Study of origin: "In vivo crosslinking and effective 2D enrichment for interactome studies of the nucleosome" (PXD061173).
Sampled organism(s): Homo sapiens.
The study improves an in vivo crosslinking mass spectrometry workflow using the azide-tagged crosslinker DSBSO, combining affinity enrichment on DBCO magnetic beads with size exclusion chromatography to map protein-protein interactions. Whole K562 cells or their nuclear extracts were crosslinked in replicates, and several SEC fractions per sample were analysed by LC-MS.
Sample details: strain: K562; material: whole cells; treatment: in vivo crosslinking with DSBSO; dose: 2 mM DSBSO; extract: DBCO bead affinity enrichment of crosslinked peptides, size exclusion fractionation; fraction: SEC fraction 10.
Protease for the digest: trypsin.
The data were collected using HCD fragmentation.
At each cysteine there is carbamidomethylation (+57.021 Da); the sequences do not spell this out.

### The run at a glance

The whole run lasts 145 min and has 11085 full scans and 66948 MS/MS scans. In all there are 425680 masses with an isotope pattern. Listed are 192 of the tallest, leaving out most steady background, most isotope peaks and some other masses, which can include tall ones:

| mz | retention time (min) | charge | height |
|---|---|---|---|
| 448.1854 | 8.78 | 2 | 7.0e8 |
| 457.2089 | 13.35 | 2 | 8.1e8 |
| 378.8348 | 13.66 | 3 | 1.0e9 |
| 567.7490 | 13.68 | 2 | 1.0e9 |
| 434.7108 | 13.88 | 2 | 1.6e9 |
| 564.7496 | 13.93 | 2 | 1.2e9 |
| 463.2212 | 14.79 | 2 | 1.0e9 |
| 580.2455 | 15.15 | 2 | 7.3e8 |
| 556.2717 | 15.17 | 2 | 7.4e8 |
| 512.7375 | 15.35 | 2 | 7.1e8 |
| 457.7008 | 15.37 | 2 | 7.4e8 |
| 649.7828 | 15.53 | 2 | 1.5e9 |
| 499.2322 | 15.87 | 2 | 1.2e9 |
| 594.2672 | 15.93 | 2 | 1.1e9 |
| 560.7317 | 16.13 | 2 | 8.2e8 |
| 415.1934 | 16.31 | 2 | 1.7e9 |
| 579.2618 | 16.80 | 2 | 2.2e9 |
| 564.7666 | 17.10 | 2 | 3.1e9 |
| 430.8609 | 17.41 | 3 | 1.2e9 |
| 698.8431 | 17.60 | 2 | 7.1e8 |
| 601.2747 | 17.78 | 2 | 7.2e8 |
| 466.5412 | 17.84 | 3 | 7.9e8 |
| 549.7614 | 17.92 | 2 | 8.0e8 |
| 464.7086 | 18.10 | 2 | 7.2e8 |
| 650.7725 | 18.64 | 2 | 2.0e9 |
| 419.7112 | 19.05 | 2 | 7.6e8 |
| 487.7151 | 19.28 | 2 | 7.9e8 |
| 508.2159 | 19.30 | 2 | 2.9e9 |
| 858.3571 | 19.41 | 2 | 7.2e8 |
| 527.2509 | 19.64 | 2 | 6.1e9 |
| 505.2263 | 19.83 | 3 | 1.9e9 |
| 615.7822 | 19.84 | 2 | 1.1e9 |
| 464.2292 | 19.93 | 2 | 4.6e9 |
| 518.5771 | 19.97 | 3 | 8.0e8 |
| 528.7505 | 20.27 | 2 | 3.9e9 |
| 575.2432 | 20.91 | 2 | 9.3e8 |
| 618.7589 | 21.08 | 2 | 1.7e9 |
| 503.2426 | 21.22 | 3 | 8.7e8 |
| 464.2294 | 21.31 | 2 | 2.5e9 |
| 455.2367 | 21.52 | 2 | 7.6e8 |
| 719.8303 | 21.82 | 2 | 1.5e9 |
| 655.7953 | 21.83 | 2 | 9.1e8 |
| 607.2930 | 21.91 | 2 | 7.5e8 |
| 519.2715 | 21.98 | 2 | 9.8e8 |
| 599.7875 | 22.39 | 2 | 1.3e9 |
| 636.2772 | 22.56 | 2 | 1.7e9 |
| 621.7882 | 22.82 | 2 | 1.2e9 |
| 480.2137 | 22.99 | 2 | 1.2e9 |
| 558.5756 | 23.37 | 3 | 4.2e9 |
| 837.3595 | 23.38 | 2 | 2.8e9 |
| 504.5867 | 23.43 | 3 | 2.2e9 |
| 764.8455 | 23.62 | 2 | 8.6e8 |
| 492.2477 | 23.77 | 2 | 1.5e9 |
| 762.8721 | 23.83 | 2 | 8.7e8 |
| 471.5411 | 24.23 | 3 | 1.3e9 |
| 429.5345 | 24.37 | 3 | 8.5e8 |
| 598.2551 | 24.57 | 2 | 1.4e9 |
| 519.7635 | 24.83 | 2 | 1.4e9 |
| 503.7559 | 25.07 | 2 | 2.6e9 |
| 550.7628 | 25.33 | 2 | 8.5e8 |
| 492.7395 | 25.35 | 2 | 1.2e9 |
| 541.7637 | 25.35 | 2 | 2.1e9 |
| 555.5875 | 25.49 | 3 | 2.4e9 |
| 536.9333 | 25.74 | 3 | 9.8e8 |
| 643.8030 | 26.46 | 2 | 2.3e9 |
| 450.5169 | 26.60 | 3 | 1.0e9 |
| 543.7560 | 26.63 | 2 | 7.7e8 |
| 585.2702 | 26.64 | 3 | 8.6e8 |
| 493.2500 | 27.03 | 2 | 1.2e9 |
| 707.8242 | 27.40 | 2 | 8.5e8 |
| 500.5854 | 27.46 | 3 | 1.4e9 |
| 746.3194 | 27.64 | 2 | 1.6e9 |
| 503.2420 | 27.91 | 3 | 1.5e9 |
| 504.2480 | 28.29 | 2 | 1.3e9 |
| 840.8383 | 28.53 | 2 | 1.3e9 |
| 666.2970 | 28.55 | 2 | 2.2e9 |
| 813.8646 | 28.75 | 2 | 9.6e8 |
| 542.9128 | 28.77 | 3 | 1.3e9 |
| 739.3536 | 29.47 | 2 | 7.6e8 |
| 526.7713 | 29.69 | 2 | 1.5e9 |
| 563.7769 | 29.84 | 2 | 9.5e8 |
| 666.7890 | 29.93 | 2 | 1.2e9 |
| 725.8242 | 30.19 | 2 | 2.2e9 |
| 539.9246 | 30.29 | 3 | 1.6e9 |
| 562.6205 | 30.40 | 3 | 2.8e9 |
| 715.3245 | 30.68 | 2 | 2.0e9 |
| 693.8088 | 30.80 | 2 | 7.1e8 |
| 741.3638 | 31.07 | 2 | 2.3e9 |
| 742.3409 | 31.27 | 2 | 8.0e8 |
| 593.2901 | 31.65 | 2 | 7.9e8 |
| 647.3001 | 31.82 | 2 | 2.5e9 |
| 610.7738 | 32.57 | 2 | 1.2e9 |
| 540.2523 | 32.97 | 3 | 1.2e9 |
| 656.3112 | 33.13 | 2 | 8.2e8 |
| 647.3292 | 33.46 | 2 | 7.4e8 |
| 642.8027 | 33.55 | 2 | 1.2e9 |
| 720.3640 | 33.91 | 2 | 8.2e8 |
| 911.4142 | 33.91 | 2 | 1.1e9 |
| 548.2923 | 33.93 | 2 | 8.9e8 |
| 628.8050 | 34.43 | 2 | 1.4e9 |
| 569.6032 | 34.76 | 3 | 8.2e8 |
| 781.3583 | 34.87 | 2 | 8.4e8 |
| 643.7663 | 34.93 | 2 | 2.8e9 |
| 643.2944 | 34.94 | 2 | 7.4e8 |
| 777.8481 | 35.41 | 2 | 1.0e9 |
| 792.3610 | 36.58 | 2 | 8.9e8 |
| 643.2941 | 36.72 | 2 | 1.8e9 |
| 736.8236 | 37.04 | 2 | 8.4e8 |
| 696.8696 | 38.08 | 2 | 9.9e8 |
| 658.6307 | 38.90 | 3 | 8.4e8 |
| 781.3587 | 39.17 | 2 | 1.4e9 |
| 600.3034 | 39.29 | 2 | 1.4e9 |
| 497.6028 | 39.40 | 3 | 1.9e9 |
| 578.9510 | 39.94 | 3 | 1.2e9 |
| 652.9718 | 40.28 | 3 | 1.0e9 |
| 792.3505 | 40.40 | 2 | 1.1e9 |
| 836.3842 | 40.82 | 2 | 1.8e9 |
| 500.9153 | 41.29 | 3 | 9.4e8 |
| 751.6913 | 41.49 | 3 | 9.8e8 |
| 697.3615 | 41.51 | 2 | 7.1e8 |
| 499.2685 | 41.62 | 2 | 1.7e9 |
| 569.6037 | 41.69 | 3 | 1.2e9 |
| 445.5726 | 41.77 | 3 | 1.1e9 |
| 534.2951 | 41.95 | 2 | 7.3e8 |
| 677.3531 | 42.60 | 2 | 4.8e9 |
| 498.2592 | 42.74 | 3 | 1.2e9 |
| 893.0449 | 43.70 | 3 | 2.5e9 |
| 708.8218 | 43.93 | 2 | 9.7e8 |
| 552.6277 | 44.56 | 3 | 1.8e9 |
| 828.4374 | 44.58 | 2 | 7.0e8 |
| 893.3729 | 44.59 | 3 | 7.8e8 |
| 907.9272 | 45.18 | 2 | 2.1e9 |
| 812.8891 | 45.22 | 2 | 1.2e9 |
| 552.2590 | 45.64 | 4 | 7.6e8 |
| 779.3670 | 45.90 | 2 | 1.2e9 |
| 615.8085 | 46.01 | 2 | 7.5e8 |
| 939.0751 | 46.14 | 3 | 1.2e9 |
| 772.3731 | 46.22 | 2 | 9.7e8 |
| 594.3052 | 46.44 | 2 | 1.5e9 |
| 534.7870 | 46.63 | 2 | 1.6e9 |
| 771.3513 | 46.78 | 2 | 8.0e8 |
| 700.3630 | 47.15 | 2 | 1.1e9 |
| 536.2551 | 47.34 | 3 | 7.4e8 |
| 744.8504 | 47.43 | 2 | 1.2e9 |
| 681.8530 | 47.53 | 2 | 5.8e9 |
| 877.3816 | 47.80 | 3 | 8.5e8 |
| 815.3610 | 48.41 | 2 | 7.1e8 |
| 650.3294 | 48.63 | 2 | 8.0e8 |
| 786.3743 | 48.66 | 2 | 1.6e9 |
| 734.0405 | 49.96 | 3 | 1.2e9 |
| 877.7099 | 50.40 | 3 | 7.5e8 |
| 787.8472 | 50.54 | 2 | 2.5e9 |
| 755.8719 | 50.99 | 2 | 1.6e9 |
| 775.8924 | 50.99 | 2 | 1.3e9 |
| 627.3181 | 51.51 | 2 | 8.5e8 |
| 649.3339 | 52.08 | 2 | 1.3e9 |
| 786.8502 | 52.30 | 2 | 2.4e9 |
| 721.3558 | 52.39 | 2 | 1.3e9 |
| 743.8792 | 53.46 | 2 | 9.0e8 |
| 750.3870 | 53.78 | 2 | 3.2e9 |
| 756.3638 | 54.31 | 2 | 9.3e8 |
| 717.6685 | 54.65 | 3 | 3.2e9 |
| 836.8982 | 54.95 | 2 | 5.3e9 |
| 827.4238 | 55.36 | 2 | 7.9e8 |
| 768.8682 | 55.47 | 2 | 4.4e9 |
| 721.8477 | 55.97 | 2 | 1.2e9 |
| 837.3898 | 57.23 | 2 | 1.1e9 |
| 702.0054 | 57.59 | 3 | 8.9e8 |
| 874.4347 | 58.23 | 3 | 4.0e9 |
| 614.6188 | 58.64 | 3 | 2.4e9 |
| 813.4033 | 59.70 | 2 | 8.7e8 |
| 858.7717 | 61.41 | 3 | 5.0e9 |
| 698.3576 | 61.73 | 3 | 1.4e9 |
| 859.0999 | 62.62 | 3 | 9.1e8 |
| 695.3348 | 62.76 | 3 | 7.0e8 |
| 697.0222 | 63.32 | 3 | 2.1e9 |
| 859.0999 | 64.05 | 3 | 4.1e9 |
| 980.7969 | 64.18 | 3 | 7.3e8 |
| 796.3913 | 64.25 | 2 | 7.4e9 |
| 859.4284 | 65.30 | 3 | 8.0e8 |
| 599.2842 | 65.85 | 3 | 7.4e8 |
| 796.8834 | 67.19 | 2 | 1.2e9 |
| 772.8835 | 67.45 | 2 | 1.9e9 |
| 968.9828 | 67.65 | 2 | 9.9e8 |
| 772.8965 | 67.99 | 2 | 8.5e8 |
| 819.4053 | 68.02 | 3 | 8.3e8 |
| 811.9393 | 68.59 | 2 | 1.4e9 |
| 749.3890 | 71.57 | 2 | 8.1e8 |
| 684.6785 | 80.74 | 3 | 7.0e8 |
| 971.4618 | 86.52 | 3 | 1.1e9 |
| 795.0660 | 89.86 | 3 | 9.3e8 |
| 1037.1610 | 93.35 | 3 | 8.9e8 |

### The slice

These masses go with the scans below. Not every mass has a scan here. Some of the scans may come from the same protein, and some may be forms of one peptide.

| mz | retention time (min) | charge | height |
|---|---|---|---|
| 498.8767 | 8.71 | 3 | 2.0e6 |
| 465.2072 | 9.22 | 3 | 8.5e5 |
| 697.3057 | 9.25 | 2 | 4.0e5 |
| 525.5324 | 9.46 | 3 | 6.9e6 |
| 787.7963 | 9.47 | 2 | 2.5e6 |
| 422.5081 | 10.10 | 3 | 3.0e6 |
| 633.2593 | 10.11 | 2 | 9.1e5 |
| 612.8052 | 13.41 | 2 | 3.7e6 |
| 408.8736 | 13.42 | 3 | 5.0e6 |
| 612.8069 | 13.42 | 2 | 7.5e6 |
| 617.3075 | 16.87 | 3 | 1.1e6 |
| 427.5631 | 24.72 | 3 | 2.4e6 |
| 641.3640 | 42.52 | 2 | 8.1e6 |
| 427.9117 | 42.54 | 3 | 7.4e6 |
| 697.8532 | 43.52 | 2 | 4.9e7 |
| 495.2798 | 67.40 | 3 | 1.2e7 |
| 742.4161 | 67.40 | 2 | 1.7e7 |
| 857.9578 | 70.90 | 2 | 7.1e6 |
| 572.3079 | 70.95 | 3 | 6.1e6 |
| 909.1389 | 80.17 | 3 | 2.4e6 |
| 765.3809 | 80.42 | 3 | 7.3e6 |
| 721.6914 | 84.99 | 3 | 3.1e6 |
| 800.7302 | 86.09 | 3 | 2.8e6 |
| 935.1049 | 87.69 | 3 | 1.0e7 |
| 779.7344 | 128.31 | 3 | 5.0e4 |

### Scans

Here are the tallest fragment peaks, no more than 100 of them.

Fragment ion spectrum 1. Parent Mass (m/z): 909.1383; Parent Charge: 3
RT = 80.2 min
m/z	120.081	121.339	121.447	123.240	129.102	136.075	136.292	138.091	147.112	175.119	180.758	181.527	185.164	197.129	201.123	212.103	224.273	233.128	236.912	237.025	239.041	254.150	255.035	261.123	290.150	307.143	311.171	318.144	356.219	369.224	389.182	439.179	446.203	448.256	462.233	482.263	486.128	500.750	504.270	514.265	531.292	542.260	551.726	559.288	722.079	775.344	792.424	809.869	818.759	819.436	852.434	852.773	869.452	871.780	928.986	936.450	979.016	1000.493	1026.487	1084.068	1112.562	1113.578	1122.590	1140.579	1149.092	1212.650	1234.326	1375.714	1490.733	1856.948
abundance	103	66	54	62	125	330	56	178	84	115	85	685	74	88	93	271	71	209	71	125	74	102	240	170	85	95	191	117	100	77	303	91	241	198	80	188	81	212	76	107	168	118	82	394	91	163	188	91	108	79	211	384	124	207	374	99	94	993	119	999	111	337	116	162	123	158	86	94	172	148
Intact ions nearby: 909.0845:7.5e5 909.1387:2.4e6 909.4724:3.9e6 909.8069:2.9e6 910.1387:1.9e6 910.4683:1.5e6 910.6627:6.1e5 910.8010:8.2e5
Fragment matches: 147.11 -> y1 +K, 307.14 -> y2 +C, 775.34 -> y6, 1000.49 -> y8 +PK, 500.75 -> y8²⁺, 1113.58 -> y9 +I, 1212.65 -> y10 +V, 1375.71 -> y11 +Y, 1490.73 -> y12 +D, 1856.95 -> y16, 928.99 -> y16²⁺, 1084.07 -> y19²⁺ +PNV, 852.43 -> y22³⁺ +PYQ, 559.29 -> b5, 869.45 -> b8 +PNV, 1122.59 -> b11 +PVG, 129.10 -> y1-H2O, 542.26 -> b5-NH3, 531.29 -> a5, 197.13 -> int(VP), 212.10 -> int(PN), 233.13 -> int(PY-CO), 254.15 -> int(PVG), 261.12 -> int(PY), 311.17 -> int(PNV), 318.14 -> int(GPY), 389.18 -> int(PYQ), 446.20 -> int(GPYQ), 482.26 -> int(PVGID), 120.08 -> imm F, 136.08 -> imm Y, 852.77 -> y22³⁺ M+1
Hits: {"IGPYQPNVPVGIDYVIPKTGFYCK": "very likely"}

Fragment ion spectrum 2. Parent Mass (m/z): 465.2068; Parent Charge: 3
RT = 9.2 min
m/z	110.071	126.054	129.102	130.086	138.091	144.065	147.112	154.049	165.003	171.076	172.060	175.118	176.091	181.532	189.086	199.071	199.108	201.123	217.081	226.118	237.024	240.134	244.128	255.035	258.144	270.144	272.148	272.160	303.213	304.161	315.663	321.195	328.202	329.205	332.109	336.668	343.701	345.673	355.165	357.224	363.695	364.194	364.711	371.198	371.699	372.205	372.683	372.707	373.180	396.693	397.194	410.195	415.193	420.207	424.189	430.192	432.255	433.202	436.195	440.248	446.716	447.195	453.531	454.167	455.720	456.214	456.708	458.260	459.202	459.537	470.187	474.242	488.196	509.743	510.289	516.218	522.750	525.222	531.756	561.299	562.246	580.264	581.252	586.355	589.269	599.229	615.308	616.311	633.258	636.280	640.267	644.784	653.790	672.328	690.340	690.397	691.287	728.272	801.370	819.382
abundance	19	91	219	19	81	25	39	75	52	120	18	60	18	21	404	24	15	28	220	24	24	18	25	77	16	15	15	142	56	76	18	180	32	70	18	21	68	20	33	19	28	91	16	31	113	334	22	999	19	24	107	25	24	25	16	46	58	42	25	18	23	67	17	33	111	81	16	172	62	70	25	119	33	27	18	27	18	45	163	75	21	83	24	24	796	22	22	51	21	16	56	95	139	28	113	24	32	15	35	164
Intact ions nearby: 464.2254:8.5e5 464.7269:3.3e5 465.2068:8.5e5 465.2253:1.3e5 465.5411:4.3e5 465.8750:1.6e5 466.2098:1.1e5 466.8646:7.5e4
Fragment matches: 147.11 -> y1 +K, 303.21 -> y2 +R, 432.26 -> y3 +E, 561.30 -> y4 +E, 690.34 -> y5 +E, 345.67 -> y5²⁺, 819.38 -> y6 +E, 410.20 -> y6²⁺, 474.24 -> y7²⁺ +K, 531.76 -> y8²⁺ +D, 589.27 -> y9²⁺ +D, 653.79 -> y10²⁺ +E, 436.20 -> y10³⁺, 217.08 -> b2 +SE, 332.11 -> b3 +D, 129.10 -> y1-H2O, 130.09 -> y1-NH3, 272.15 -> y4-H2O²⁺, 672.33 -> y5-H2O, 336.67 -> y5-H2O²⁺, 801.37 -> y6-H2O, 522.75 -> y8-H2O²⁺, 580.26 -> y9-H2O²⁺, 644.78 -> y10-H2O²⁺, 199.07 -> b2-H2O, 189.09 -> a2, 459.20 -> precursor-H2O³⁺, 415.19 -> int(EER), 488.20 -> int(EDDK), 459.54 -> precursor-H2O³⁺ M+1
Hits: {"SEDDKEEEERK": "near certain"}

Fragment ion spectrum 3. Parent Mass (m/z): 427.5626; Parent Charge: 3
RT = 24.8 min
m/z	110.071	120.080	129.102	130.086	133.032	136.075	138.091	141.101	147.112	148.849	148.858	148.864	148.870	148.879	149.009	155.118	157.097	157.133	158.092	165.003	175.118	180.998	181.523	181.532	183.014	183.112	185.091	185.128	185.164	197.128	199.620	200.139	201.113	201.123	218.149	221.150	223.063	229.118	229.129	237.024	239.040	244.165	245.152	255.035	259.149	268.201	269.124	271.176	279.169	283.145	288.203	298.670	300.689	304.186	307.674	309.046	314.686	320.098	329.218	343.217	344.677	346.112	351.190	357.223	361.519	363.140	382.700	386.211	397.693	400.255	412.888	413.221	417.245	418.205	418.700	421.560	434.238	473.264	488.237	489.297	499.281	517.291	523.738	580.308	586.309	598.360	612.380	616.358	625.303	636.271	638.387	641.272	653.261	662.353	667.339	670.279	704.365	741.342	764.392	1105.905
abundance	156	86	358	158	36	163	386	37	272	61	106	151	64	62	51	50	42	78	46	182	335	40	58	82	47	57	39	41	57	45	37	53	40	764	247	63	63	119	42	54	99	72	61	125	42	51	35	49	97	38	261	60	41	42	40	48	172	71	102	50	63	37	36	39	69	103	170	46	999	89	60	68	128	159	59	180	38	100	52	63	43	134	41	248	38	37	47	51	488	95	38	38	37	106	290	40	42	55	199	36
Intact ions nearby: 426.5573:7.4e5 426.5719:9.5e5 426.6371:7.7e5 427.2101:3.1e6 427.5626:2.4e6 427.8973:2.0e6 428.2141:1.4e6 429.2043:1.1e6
Fragment matches: 175.12 -> y1 +R, 288.20 -> y2 +I, 417.25 -> y3 +E, 580.31 -> y4 +Y, 667.34 -> y5 +S, 764.39 -> y6 +P, 382.70 -> y6²⁺, 517.29 -> b4, 259.15 -> b4²⁺, 307.67 -> b5²⁺ +P, 351.19 -> b6²⁺ +S, 158.09 -> y1-NH3, 271.18 -> y2-NH3, 199.62 -> b3-H2O²⁺, 499.28 -> b4-H2O, 298.67 -> b5-H2O²⁺, 488.24 -> b8-H2O²⁺, 489.30 -> a4, 421.56 -> precursor-H2O³⁺, 136.08 -> imm Y
Hits: {"RKMTPSYEIR": "near certain"}

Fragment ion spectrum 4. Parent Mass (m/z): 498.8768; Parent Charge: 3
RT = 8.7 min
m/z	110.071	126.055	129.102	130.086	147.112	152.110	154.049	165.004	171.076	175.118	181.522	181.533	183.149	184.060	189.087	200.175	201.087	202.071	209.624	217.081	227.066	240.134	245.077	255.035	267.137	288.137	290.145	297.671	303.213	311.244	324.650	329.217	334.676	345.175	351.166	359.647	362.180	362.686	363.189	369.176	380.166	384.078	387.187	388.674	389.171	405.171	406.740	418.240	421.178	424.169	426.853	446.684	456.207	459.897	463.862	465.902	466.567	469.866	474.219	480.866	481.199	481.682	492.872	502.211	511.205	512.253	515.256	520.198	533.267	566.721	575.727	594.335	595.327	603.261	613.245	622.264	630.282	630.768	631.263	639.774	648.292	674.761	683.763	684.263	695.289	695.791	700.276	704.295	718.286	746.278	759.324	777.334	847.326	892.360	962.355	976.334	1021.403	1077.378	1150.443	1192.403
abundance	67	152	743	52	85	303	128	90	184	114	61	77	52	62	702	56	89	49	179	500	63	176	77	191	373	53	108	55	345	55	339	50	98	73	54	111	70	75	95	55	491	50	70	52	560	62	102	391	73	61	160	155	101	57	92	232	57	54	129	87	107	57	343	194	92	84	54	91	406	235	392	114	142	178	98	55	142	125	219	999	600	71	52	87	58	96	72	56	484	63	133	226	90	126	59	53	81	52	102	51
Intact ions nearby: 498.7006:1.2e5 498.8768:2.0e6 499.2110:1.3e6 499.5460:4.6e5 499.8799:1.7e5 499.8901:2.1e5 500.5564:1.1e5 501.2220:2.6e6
Fragment matches: 147.11 -> y1 +K, 303.21 -> y2 +R, 152.11 -> y2²⁺, 418.24 -> y3 +D, 209.62 -> y3²⁺, 533.27 -> y4 +D, 267.14 -> y4²⁺, 648.29 -> y5 +D, 324.65 -> y5²⁺, 777.33 -> y6 +E, 389.17 -> y6²⁺, 892.36 -> y7 +D, 446.68 -> y7²⁺, 1021.40 -> y8 +E, 511.21 -> y8²⁺, 1150.44 -> y9 +E, 575.73 -> y9²⁺, 639.77 -> y10²⁺ +K, 426.85 -> y10³⁺, 704.30 -> y11²⁺ +E, 469.87 -> y11³⁺, 217.08 -> b2 +SE, 345.18 -> b3 +K, 474.22 -> b4 +E, 603.26 -> b5 +E, 718.29 -> b6 +D, 359.65 -> b6²⁺, 847.33 -> b7 +E, 424.17 -> b7²⁺, 962.36 -> b8 +D, 481.68 -> b8²⁺, 1077.38 -> b9 +D, 1192.40 -> b10 +D, 674.76 -> b11²⁺ +R, 129.10 -> y1-H2O, 130.09 -> y1-NH3, 515.26 -> y4-H2O, 630.28 -> y5-H2O, 631.26 -> y5-NH3, 759.32 -> y6-H2O, 380.17 -> y6-H2O²⁺, 566.72 -> y9-H2O²⁺, 630.77 -> y10-H2O²⁺, 695.29 -> y11-H2O²⁺, 456.21 -> b4-H2O, 700.28 -> b6-H2O, 189.09 -> a2, 492.87 -> precursor-H2O³⁺, 227.07 -> int(ED-H2O), 245.08 -> int(ED), 369.18 -> int(EKE-H2O), 387.19 -> int(EKE), 502.21 -> int(KEED), 695.79 -> y11-H2O²⁺ M+1
Hits: {"SEKEEDEDDDRK": "near certain"}

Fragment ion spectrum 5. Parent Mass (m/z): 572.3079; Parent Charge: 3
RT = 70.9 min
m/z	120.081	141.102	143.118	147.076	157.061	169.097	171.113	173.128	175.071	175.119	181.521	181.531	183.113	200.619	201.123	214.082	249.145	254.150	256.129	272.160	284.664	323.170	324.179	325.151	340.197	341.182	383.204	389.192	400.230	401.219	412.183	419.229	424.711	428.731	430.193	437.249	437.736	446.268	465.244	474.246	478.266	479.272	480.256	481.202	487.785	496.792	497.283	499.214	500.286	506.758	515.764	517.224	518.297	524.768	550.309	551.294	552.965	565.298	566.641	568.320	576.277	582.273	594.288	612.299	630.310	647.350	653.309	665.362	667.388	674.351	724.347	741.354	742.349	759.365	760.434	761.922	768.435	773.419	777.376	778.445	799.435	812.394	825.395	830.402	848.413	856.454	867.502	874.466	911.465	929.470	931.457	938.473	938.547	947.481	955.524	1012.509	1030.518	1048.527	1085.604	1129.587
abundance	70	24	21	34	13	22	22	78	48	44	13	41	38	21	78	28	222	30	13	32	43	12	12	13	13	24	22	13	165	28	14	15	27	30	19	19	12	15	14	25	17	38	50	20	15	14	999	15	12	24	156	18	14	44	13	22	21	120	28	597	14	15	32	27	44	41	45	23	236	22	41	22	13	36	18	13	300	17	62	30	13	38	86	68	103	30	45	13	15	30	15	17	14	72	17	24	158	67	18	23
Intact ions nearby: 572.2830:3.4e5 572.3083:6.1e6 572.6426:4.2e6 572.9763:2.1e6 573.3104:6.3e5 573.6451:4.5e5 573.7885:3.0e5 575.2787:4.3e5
Fragment matches: 175.12 -> y1 +R, 400.23 -> y4 +PGA, 200.62 -> y4²⁺, 497.28 -> y5 +P, 249.15 -> y5²⁺, 568.32 -> y6 +A, 284.66 -> y6²⁺, 667.39 -> y7 +V, 768.44 -> y8 +T, 867.50 -> y9 +V, 938.55 -> y10 +A, 1085.60 -> y11 +F, 175.07 -> b2 +SS, 430.19 -> b5 +GPT, 517.22 -> b6 +S, 630.31 -> b7 +L, 777.38 -> b8 +F, 848.41 -> b9 +A, 947.48 -> b10 +V, 1048.53 -> b11 +T, 383.20 -> y4-NH3, 480.26 -> y5-NH3, 551.29 -> y6-NH3, 761.92 -> y16-H2O²⁺, 157.06 -> b2-H2O, 214.08 -> b3-H2O, 412.18 -> b5-H2O, 499.21 -> b6-H2O, 612.30 -> b7-H2O, 759.37 -> b8-H2O, 830.40 -> b9-H2O, 929.47 -> b10-H2O, 1030.52 -> b11-H2O, 1129.59 -> b12-H2O, 147.08 -> a2, 141.10 -> int(AP-CO), 143.12 -> int(AV-CO), 169.10 -> int(AP), 171.11 -> int(AV), 173.13 -> int(SL-CO), 183.11 -> int(SL-H2O), 201.12 -> int(SL), 254.15 -> int(AVT-H2O), 256.13 -> int(GPT), 272.16 -> int(AVT), 323.17 -> int(APPG), 419.23 -> int(SLFA), 120.08 -> imm F
Hits: {"SSGPTSLFAVTVAPPGAR": "near certain"}

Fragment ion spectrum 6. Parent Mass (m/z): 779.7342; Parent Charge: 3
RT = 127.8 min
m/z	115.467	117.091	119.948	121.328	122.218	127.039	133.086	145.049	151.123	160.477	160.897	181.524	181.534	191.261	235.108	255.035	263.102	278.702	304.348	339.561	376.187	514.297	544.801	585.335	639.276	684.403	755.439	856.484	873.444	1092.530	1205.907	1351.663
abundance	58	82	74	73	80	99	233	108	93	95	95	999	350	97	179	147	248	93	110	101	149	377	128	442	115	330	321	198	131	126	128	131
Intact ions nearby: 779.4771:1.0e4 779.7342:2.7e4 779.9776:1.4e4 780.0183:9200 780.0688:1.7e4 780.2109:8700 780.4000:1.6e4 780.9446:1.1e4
Fragment matches: nothing assigned
Hits: unidentified

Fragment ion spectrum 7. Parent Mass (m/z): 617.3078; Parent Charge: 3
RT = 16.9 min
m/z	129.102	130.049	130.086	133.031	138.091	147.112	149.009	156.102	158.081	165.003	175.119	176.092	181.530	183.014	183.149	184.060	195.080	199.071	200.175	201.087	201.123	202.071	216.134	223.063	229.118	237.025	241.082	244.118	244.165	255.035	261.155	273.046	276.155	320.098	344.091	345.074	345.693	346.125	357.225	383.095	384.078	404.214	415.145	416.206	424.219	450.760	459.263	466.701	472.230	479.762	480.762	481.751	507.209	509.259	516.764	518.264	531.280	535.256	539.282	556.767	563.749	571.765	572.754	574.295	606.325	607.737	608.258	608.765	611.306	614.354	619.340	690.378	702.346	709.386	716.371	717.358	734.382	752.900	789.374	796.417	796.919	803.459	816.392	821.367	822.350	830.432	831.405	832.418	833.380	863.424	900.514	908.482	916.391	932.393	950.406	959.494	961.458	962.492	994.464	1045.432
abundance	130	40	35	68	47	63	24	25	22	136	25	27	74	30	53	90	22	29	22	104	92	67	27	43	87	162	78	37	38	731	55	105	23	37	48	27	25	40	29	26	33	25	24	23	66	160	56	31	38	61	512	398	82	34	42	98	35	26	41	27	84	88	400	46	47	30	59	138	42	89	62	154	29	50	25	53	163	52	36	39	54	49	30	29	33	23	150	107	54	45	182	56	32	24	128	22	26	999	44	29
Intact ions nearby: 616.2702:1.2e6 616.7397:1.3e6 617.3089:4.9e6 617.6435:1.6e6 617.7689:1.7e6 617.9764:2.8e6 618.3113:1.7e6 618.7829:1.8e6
Fragment matches: 147.11 -> y1 +K, 276.16 -> y2 +E, 404.21 -> y3 +Q, 619.34 -> y5 +SK, 690.38 -> y6 +A, 345.69 -> y6²⁺, 803.46 -> y7 +L, 900.51 -> y8 +P, 450.76 -> y8²⁺, 709.39 -> y13²⁺, 752.90 -> y14²⁺ +S, 796.42 -> y15²⁺ +S, 531.28 -> y15³⁺, 574.30 -> y16³⁺ +E, 130.05 -> b1 +[Acetyl]-S, 346.13 -> b3 +ES, 822.35 -> b8, 950.41 -> b9 +Q, 129.10 -> y1-H2O, 130.09 -> y1-NH3, 241.08 -> b2-H2O, 415.15 -> b4-H2O, 932.39 -> b9-H2O, 466.70 -> b9-H2O²⁺, 571.77 -> b11-H2O²⁺, 611.31 -> precursor-H2O³⁺, 796.92 -> y15²⁺ M+1
Hits: {"[Acetyl]-SESSSKSSQPLASKQEK": "near certain"}

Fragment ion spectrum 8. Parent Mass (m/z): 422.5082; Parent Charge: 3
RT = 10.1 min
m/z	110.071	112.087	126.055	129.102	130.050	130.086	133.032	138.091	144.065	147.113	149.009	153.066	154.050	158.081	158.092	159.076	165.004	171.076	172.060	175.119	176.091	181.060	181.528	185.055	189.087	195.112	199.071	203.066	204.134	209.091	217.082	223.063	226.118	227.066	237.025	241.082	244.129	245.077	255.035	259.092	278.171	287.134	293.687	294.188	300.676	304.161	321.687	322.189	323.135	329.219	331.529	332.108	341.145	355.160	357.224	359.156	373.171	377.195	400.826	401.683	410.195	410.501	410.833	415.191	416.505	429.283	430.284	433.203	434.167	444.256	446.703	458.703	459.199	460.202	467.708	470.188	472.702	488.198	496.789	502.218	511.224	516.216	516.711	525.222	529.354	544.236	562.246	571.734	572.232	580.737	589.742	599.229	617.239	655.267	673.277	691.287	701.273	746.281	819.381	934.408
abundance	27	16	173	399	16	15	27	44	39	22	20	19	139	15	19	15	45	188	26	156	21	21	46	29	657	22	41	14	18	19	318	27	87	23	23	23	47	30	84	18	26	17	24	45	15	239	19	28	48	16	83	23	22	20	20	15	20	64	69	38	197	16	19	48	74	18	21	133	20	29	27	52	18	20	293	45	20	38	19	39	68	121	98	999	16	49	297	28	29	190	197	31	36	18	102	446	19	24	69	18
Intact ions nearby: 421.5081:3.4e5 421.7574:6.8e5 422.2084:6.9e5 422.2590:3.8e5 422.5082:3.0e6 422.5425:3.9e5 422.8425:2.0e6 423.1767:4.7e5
Against scan 2, the neutral mass is about 128.10 Da lighter. Recurring here: that scan's b2 and b3. Shifted by that mass: scan 2's y2 to 175.12 (y1 here), y3 to 304.16 (y2 here), y4 to 433.20 (y3 here), y5 to 562.25 (y4 here), y6 to 691.29 (y5 here).
Fragment matches: 175.12 -> y1 +R, 304.16 -> y2 +E, 433.20 -> y3 +E, 562.25 -> y4 +E, 691.29 -> y5 +E, 819.38 -> y6 +K, 410.20 -> y6²⁺, 934.41 -> y7 +D, 467.71 -> y7²⁺, 525.22 -> y8²⁺ +D, 589.74 -> y9²⁺ +E, 217.08 -> b2 +SE, 332.11 -> b3 +D, 158.09 -> y1-NH3, 287.13 -> y2-NH3, 415.19 -> y3-H2O, 544.24 -> y4-H2O, 673.28 -> y5-H2O, 401.68 -> y6-NH3²⁺, 458.70 -> y7-H2O²⁺, 459.20 -> y7-NH3²⁺, 516.22 -> y8-H2O²⁺, 516.71 -> y8-NH3²⁺, 580.74 -> y9-H2O²⁺, 199.07 -> b2-H2O, 189.09 -> a2, 416.51 -> precursor-H2O³⁺, 227.07 -> int(ED-H2O), 241.08 -> int(EE-H2O), 244.13 -> int(DK), 245.08 -> int(ED), 259.09 -> int(EE), 355.16 -> int(DKE-H2O), 359.16 -> int(DDK), 373.17 -> int(DKE), 488.20 -> int(EDDK), 112.09 -> imm R-NH3
Hits: {"SEDDKEEEER": "near certain"}

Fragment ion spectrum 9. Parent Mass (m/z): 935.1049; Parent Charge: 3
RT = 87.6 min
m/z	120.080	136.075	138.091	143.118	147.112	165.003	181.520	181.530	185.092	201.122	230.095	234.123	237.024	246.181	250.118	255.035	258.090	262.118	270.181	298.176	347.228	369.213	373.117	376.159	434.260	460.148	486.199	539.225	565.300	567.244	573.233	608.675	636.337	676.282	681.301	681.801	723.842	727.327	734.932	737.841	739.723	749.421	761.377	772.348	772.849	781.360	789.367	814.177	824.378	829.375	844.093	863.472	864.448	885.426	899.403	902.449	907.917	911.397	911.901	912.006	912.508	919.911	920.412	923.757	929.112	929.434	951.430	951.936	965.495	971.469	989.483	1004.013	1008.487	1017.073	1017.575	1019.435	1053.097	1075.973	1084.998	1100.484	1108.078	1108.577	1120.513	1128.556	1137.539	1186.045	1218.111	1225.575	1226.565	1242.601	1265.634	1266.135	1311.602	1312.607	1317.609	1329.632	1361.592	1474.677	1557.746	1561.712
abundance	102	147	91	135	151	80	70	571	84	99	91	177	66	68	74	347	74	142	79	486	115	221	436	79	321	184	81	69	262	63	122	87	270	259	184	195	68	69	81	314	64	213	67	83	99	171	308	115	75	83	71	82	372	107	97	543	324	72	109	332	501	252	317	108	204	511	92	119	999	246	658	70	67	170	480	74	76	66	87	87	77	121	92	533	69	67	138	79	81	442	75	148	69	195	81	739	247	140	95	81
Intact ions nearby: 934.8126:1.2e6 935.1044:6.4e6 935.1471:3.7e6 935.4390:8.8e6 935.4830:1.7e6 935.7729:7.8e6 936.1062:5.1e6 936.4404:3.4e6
Fragment matches: 147.11 -> y1 +K, 246.18 -> y2 +V, 347.23 -> y3 +T, 434.26 -> y4 +S, 565.30 -> y5 +M, 636.34 -> y6 +A, 749.42 -> y7 +L, 864.45 -> y8 +D, 965.50 -> y9 +T, 1128.56 -> y10 +Y, 1242.60 -> y11 +N, 1329.63 -> y12 +S, 1557.75 -> y14 +DL, 907.92 -> y16²⁺ +PC, 951.43 -> y17²⁺ +S, 262.12 -> b2 +NF, 376.16 -> b3 +N, 539.23 -> b4 +Y, 676.28 -> b5 +H, 789.37 -> b6 +I, 902.45 -> b7 +L, 989.48 -> b8 +S, 1361.59 -> b11 +PCD, 681.30 -> b11²⁺, 1474.68 -> b12 +L, 737.84 -> b12²⁺, 1561.71 -> b13 +S, 781.36 -> b13²⁺, 919.91 -> b15²⁺ +NY, 1225.58 -> y11-NH3, 1312.61 -> y12-NH3, 899.40 -> y16-NH3²⁺, 885.43 -> b7-NH3, 971.47 -> b8-H2O, 772.85 -> b13-NH3²⁺, 829.38 -> b14-H2O²⁺, 911.40 -> b15-NH3²⁺, 1019.44 -> b17-NH3²⁺, 1075.97 -> b18-NH3²⁺, 234.12 -> a2, 929.43 -> precursor-NH3³⁺, 185.09 -> int(SP), 201.12 -> int(LS), 230.10 -> int(PC-CO), 258.09 -> int(PC), 298.18 -> int(LSP), 373.12 -> int(PCD), 460.15 -> int(SPCD), 486.20 -> int(PCDL), 573.23 -> int(PCDLS), 120.08 -> imm F, 136.08 -> imm Y, 681.80 -> b11²⁺ M+1, 911.90 -> b15-NH3²⁺ M+1, 920.41 -> b15²⁺ M+1, 951.94 -> y17²⁺ M+1
Hits: {"NFNYHILSPCDLSNYTDLAMSTVK": "near certain"}

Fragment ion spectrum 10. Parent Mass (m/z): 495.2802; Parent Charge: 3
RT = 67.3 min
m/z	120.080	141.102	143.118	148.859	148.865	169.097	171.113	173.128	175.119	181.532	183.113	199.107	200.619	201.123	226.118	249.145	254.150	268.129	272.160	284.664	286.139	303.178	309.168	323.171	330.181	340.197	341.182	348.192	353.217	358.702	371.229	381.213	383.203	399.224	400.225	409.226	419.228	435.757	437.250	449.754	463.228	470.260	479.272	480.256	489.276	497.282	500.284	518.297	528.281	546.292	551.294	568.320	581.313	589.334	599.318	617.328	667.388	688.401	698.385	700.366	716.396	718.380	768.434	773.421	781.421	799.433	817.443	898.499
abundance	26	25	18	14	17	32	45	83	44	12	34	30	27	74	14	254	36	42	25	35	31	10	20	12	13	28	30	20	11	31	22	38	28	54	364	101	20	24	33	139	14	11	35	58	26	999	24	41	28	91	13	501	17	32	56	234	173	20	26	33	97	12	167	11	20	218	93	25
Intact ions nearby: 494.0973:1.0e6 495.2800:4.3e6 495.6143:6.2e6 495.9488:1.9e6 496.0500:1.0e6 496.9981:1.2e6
Relative to scan 5, the neutral mass is about 231.08 Da lighter. Recurring here: scan 5's y4, y4²⁺, y5, y5²⁺, y6, y6²⁺, y7 and y8. Moved by the same mass: scan 5's b5 to 199.11 (b2 here), b6 to 286.14 (b3 here), b7 to 399.22 (b4 here), b8 to 546.29 (b5 here), b9 to 617.33 (b6 here).
Fragment matches: 175.12 -> y1 +R, 303.18 -> y3 +GA, 400.23 -> y4 +P, 200.62 -> y4²⁺, 497.28 -> y5 +P, 249.15 -> y5²⁺, 568.32 -> y6 +A, 284.66 -> y6²⁺, 667.39 -> y7 +V, 768.43 -> y8 +T, 199.11 -> b2 +PT, 286.14 -> b3 +S, 399.22 -> b4 +L, 546.29 -> b5 +F, 617.33 -> b6 +A, 716.40 -> b7 +V, 817.44 -> b8 +T, 383.20 -> y4-NH3, 480.26 -> y5-NH3, 551.29 -> y6-NH3, 268.13 -> b3-H2O, 381.21 -> b4-H2O, 528.28 -> b5-H2O, 599.32 -> b6-H2O, 698.39 -> b7-H2O, 799.43 -> b8-H2O, 898.50 -> b9-H2O, 171.11 -> a2, 371.23 -> a4, 518.30 -> a5, 589.33 -> a6, 688.40 -> a7, 489.28 -> precursor-H2O³⁺, 141.10 -> int(AP-CO), 169.10 -> int(AP), 173.13 -> int(SL-CO), 183.11 -> int(SL-H2O), 201.12 -> int(SL), 226.12 -> int(PGA), 254.15 -> int(AVT-H2O), 272.16 -> int(AVT), 323.17 -> int(APPG), 330.18 -> int(SLF-H2O), 348.19 -> int(SLF), 419.23 -> int(SLFA), 120.08 -> imm F
Hits: {"PTSLFAVTVAPPGAR": "near certain"}

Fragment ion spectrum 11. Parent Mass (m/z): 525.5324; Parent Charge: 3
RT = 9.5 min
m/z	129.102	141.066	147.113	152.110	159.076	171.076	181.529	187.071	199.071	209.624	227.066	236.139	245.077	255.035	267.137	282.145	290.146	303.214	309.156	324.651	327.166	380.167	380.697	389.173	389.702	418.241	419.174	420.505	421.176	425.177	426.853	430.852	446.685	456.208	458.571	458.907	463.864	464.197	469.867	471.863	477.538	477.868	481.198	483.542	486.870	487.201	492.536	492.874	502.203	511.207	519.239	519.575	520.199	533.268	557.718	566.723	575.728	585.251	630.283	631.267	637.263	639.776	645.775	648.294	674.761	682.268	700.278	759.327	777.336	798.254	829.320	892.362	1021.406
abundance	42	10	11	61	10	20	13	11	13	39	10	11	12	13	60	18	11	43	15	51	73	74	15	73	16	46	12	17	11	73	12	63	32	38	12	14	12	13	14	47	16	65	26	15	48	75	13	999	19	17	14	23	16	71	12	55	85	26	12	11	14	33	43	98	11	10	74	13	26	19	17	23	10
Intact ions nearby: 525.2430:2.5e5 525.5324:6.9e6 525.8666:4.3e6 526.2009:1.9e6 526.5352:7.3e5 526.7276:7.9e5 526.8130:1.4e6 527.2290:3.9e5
Compared with scan 4, this peptide measures about 79.97 Da heavier. The peaks in common include that scan's y7, y7²⁺, y8, y8²⁺, y9²⁺, y10²⁺, y10³⁺ and y11³⁺. Moved by the same mass: scan 4's b6 to 798.25.
Fragment matches: 147.11 -> y1 +K, 303.21 -> y2 +R, 152.11 -> y2²⁺, 418.24 -> y3 +D, 209.62 -> y3²⁺, 533.27 -> y4 +D, 267.14 -> y4²⁺, 648.29 -> y5 +D, 324.65 -> y5²⁺, 777.34 -> y6 +E, 389.17 -> y6²⁺, 892.36 -> y7 +D, 446.69 -> y7²⁺, 1021.41 -> y8 +E, 511.21 -> y8²⁺, 575.73 -> y9²⁺ +E, 639.78 -> y10²⁺ +K, 426.85 -> y10³⁺, 469.87 -> y11³⁺ +E, 798.25 -> b6, 129.10 -> y1-H2O, 630.28 -> y5-H2O, 631.27 -> y5-NH3, 759.33 -> y6-H2O, 380.17 -> y6-H2O²⁺, 502.20 -> y8-H2O²⁺, 566.72 -> y9-H2O²⁺, 199.07 -> b2-H3PO4, 327.17 -> b3-H3PO4, 456.21 -> b4-H3PO4, 585.25 -> b5-H3PO4, 700.28 -> b6-H3PO4, 829.32 -> b7-H3PO4, 492.87 -> precursor-H3PO4³⁺, 227.07 -> int(ED-H2O), 245.08 -> int(ED)
Hits: {"S[Phospho]EKEEDEDDDRK": "very likely"}

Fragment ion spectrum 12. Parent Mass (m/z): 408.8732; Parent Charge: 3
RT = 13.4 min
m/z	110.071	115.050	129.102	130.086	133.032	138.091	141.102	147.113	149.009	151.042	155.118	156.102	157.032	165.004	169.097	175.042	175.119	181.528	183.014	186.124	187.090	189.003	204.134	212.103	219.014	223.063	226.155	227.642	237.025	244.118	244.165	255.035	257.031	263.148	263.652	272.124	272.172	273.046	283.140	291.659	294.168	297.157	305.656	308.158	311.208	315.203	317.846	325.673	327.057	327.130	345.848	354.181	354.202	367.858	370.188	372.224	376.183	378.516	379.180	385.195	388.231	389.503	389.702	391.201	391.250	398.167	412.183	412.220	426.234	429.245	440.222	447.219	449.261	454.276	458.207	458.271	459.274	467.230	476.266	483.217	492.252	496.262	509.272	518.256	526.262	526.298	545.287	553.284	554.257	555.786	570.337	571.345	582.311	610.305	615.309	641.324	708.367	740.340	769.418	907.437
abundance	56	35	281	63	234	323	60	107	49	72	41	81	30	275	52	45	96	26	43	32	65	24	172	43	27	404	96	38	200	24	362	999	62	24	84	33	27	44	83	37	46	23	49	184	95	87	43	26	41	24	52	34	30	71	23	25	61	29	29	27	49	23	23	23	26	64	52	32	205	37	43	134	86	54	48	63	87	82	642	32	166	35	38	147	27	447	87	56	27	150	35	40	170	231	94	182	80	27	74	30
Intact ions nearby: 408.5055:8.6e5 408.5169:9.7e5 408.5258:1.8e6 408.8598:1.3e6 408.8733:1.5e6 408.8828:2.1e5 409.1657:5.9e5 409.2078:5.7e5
Fragment matches: 147.11 -> y1 +K, 204.13 -> y2 +G, 376.18 -> y4 +GD, 447.22 -> y5 +A, 518.26 -> y6 +A, 615.31 -> y7 +P, 308.16 -> y7²⁺, 555.79 -> y13²⁺, 115.05 -> b2 +GG, 385.20 -> b5 +GGR, 610.31 -> b8 +PGA, 305.66 -> b8²⁺, 354.18 -> b9²⁺ +P, 389.70 -> b10²⁺ +A, 129.10 -> y1-H2O, 130.09 -> y1-NH3, 186.12 -> y2-H2O, 582.31 -> a8
Hits: {"GGGGRPGAPAAGDGK": "near certain"}

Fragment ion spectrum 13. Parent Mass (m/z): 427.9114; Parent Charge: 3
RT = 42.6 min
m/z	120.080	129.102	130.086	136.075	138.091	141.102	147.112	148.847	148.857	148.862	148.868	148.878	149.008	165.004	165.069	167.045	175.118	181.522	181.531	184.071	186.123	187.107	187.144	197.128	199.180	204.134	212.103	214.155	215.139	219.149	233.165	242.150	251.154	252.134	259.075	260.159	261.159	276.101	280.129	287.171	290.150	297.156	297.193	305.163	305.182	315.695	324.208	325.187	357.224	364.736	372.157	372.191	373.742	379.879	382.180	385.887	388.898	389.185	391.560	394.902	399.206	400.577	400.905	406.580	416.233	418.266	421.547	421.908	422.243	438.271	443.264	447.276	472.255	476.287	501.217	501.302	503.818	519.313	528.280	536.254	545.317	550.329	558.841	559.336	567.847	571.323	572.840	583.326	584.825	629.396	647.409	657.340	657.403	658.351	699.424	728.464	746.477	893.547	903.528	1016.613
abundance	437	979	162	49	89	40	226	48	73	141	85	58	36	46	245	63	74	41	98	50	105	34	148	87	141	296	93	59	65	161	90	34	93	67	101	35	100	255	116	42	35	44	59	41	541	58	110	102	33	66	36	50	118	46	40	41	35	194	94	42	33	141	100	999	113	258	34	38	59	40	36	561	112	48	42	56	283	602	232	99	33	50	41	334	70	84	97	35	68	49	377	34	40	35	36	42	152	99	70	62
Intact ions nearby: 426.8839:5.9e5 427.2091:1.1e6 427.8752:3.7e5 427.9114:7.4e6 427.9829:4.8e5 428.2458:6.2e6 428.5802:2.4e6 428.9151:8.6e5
Fragment matches: 147.11 -> y1 +K, 204.13 -> y2 +G, 305.18 -> y3 +T, 418.27 -> y4 +L, 519.31 -> y5 +T, 260.16 -> y5²⁺, 647.41 -> y6 +K, 324.21 -> y6²⁺, 746.48 -> y7 +V, 373.74 -> y7²⁺, 893.55 -> y8 +F, 447.28 -> y8²⁺, 503.82 -> y9²⁺ +I, 567.85 -> y10²⁺ +Q, 276.10 -> b2 +M[Oxidation]Q, 389.19 -> b3 +I, 536.25 -> b4 +F, 129.10 -> y1-H2O, 130.09 -> y1-NH3, 186.12 -> y2-H2O, 187.11 -> y2-NH3, 287.17 -> y3-H2O, 501.30 -> y5-H2O, 251.15 -> y5-H2O²⁺, 629.40 -> y6-H2O, 315.70 -> y6-NH3²⁺, 728.46 -> y7-H2O, 364.74 -> y7-H2O²⁺, 438.27 -> y8-H2O²⁺, 558.84 -> y10-H2O²⁺, 559.34 -> y10-NH3²⁺, 212.10 -> b2-CH4SO, 259.08 -> b2-NH3, 325.19 -> b3-CH4SO, 372.16 -> b3-NH3, 472.26 -> b4-CH4SO, 571.32 -> b5-CH4SO, 406.58 -> precursor-CH4SO³⁺, 421.91 -> precursor-H2O³⁺, 187.14 -> int(TL-CO), 197.13 -> int(TL-H2O), 214.16 -> int(QI-CO), 215.14 -> int(TL), 233.17 -> int(IF-CO), 242.15 -> int(QI), 261.16 -> int(IF), 476.29 -> int(FVKT), 120.08 -> imm F, 422.24 -> precursor-H2O³⁺ M+1
Hits: {"M[Oxidation]QIFVKTLTGK": "near certain"}

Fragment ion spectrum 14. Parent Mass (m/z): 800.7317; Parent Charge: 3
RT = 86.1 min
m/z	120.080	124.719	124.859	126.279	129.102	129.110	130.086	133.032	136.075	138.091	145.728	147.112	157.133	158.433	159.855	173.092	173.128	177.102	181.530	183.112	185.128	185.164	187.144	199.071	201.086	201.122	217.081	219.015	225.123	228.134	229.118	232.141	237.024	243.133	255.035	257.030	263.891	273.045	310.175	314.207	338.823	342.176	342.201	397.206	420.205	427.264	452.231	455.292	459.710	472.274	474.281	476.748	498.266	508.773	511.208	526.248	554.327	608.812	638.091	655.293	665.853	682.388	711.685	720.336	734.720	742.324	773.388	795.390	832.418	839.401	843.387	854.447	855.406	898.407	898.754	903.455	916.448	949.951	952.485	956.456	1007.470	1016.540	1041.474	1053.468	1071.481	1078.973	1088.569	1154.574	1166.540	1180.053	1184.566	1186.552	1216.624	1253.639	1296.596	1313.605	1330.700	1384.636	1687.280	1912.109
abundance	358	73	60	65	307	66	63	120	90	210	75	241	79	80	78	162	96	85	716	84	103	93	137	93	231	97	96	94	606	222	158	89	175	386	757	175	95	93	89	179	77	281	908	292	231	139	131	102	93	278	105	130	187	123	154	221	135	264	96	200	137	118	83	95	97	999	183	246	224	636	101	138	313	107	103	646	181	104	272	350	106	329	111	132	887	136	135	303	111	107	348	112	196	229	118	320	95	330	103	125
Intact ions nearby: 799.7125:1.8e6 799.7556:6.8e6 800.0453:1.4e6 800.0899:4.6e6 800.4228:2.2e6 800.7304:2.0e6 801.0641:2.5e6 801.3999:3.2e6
Fragment matches: 147.11 -> y1 +K, 310.18 -> y2 +Y, 397.21 -> y3 +S, 526.25 -> y4 +E, 655.29 -> y5 +E, 742.32 -> y6 +S, 855.41 -> y7 +L, 956.46 -> y8 +T, 1071.48 -> y9 +D, 1184.57 -> y10 +L, 1313.61 -> y11 +E, 1384.64 -> y12 +A, 185.13 -> b2 +LA, 455.29 -> b5 +KAA, 832.42 -> b8 +FDD, 903.46 -> b9 +A, 452.23 -> b9²⁺, 1016.54 -> b10 +I, 508.77 -> b10²⁺, 1216.62 -> b12 +AE, 608.81 -> b12²⁺, 773.39 -> b15²⁺ +LDT, 129.10 -> y1-H2O, 130.09 -> y1-NH3, 1053.47 -> y9-H2O, 157.13 -> a2, 120.08 -> imm F, 136.08 -> imm Y
Hits: {"LAKAAFDDAIAELDTLSEESYK": "near certain"}

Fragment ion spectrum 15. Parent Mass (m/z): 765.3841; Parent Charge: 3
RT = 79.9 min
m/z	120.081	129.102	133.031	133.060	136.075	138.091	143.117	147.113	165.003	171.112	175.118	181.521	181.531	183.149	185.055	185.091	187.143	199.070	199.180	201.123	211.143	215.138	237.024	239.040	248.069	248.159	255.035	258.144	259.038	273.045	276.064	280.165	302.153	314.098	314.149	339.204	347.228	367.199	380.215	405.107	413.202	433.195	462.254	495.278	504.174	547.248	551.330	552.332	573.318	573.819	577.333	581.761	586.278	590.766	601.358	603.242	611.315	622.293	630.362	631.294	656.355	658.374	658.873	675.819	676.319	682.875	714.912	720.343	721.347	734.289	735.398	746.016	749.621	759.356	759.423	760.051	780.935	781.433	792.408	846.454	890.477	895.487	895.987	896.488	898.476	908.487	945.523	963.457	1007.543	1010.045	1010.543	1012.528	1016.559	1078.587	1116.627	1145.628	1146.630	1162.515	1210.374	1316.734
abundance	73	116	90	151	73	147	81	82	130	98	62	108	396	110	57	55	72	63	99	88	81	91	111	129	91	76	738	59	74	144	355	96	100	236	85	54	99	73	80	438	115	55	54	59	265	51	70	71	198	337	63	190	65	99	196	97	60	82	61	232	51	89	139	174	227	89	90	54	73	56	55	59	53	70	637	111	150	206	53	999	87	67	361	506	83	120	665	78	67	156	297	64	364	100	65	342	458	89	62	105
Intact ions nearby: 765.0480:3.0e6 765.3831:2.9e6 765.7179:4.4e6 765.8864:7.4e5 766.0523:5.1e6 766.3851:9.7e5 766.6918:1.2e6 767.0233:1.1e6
Fragment matches: 147.11 -> y1 +K, 248.16 -> y2 +T, 347.23 -> y3 +V, 735.40 -> y6 +TTW, 1145.63 -> y11, 573.32 -> y11²⁺, 658.37 -> y13²⁺ +GL, 714.91 -> y14²⁺ +I, 895.49 -> y17²⁺ +VMM, 276.06 -> b2 +DC, 405.11 -> b3 +E, 504.17 -> b4 +V, 603.24 -> b5 +V, 734.29 -> b6 +M, 129.10 -> y1-H2O, 248.07 -> a2, 573.82 -> y11²⁺ M+1, 658.87 -> y13²⁺ M+1, 895.99 -> y17²⁺ M+1, 896.49 -> y17²⁺ M+2, 1146.63 -> y11 M+1
Hits: {"DCEVVMMIGLPGAGKTTWVTK as its M+1 isotope": "near certain"}

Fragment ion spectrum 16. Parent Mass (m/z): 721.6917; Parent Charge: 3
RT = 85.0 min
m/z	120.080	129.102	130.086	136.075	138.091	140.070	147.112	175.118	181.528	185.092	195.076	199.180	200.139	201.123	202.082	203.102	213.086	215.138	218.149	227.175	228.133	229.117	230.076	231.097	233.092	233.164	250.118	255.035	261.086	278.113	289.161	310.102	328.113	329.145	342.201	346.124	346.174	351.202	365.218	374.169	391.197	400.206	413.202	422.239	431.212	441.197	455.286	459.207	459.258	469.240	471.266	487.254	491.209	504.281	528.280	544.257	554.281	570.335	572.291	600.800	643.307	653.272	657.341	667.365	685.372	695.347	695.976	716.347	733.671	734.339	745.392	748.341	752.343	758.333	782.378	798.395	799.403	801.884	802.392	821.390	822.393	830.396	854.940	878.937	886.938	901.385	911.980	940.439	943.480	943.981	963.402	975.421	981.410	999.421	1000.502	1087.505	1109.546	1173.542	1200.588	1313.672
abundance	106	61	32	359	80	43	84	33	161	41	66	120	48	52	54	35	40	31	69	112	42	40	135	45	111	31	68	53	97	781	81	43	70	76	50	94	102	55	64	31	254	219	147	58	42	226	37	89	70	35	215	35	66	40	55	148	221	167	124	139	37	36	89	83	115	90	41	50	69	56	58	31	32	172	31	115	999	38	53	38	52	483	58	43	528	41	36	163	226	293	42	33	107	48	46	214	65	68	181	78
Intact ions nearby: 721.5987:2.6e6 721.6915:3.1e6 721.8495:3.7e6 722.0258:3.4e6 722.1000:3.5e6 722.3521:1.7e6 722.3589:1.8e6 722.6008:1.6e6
Fragment matches: 147.11 -> y1 +K, 351.20 -> y3 +GF, 422.24 -> y4 +A, 1173.54 -> y10, 801.88 -> y14²⁺, 830.40 -> y15²⁺ +G, 886.94 -> y16²⁺ +L, 943.48 -> y17²⁺ +I, 1000.50 -> y18²⁺ +N, 278.11 -> b2 +YN, 391.20 -> b3 +I, 504.28 -> b4 +L, 129.10 -> y1-H2O, 130.09 -> y1-NH3, 1109.55 -> y10-CH4SO, 798.40 -> y15-CH4SO²⁺, 821.39 -> y15-H2O²⁺, 854.94 -> y16-CH4SO²⁺, 261.09 -> b2-NH3, 374.17 -> b3-NH3, 487.25 -> b4-NH3, 250.12 -> a2, 228.13 -> int(VAG), 120.08 -> imm F, 136.08 -> imm Y, 802.39 -> y14²⁺ M+1, 943.98 -> y17²⁺ M+1
Hits: {"YNILGTNTIMDKMM[Oxidation]VAGFK": "long shot", "YNILGTNTIM[Oxidation]DKMMVAGFK": "long shot", "YNILGTNTIMDKM[Oxidation]MVAGFK": "long shot"}

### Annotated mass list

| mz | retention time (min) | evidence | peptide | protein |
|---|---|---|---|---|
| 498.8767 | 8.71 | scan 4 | SEKEEDEDDDRK | CCAR1 |
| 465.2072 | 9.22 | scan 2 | SEDDKEEEERK | CCAR1 |
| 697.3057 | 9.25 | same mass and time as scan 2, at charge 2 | SEDDKEEEERK | CCAR1 |
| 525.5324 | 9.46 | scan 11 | S[Phospho]EKEEDEDDDRK | CCAR1 |
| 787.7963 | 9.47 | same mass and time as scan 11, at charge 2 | S[Phospho]EKEEDEDDDRK | CCAR1 |
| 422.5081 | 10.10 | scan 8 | SEDDKEEEER | CCAR1 |
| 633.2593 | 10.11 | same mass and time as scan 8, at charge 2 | SEDDKEEEER | CCAR1 |
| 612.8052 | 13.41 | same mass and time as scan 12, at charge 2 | GGGGRPGAPAAGDGK | HNRNPU |
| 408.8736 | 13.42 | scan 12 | GGGGRPGAPAAGDGK | HNRNPU |
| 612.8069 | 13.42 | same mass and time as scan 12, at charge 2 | GGGGRPGAPAAGDGK | HNRNPU |
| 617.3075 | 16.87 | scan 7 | [Acetyl]-SESSSKSSQPLASKQEK | HMGA1 |
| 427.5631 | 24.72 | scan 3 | RKMTPSYEIR | DHX9 |
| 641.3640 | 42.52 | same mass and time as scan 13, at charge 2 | M[Oxidation]QIFVKTLTGK | UBA52 (or a close relative) |
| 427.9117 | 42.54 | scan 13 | M[Oxidation]QIFVKTLTGK | UBA52 (or a close relative) |
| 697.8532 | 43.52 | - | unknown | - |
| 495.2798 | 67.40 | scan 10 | PTSLFAVTVAPPGAR | HNRNPU |
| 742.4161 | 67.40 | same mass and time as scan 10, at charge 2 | PTSLFAVTVAPPGAR | HNRNPU |
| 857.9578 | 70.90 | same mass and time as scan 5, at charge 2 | SSGPTSLFAVTVAPPGAR | HNRNPU |
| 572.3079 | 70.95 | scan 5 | SSGPTSLFAVTVAPPGAR | HNRNPU |
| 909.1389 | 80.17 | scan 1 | IGPYQPNVPVGIDYVIPKTGFYCK | MATR3 |
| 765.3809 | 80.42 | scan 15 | DCEVVMMIGLPGAGKTTWVTK as its M+1 isotope | HNRNPU |
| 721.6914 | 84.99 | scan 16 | YNILGTNTIMDKMM[Oxidation]VAGFK (site uncertain) | HNRNPU |
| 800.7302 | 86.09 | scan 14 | LAKAAFDDAIAELDTLSEESYK | YWHAE |
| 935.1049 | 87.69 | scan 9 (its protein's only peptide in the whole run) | NFNYHILSPCDLSNYTDLAMSTVK | CPSF3 (rests on one peptide) |
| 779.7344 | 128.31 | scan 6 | unknown | - |

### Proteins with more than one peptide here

- Scans 2, 4, 8 and 11: 3 peptides of Cell division cycle and apoptosis regulator protein 1 (CCAR1, Q8IX12). These scans cover residues 685-707 of its 1150 residues.
- Scans 5, 10, 12, 15 and 16: 5 peptides of Heterogeneous nuclear ribonucleoprotein U (HNRNPU, Q00839). These scans cover residues 187-204, 220-234, 496-516 and 525-543 of its 825 residues.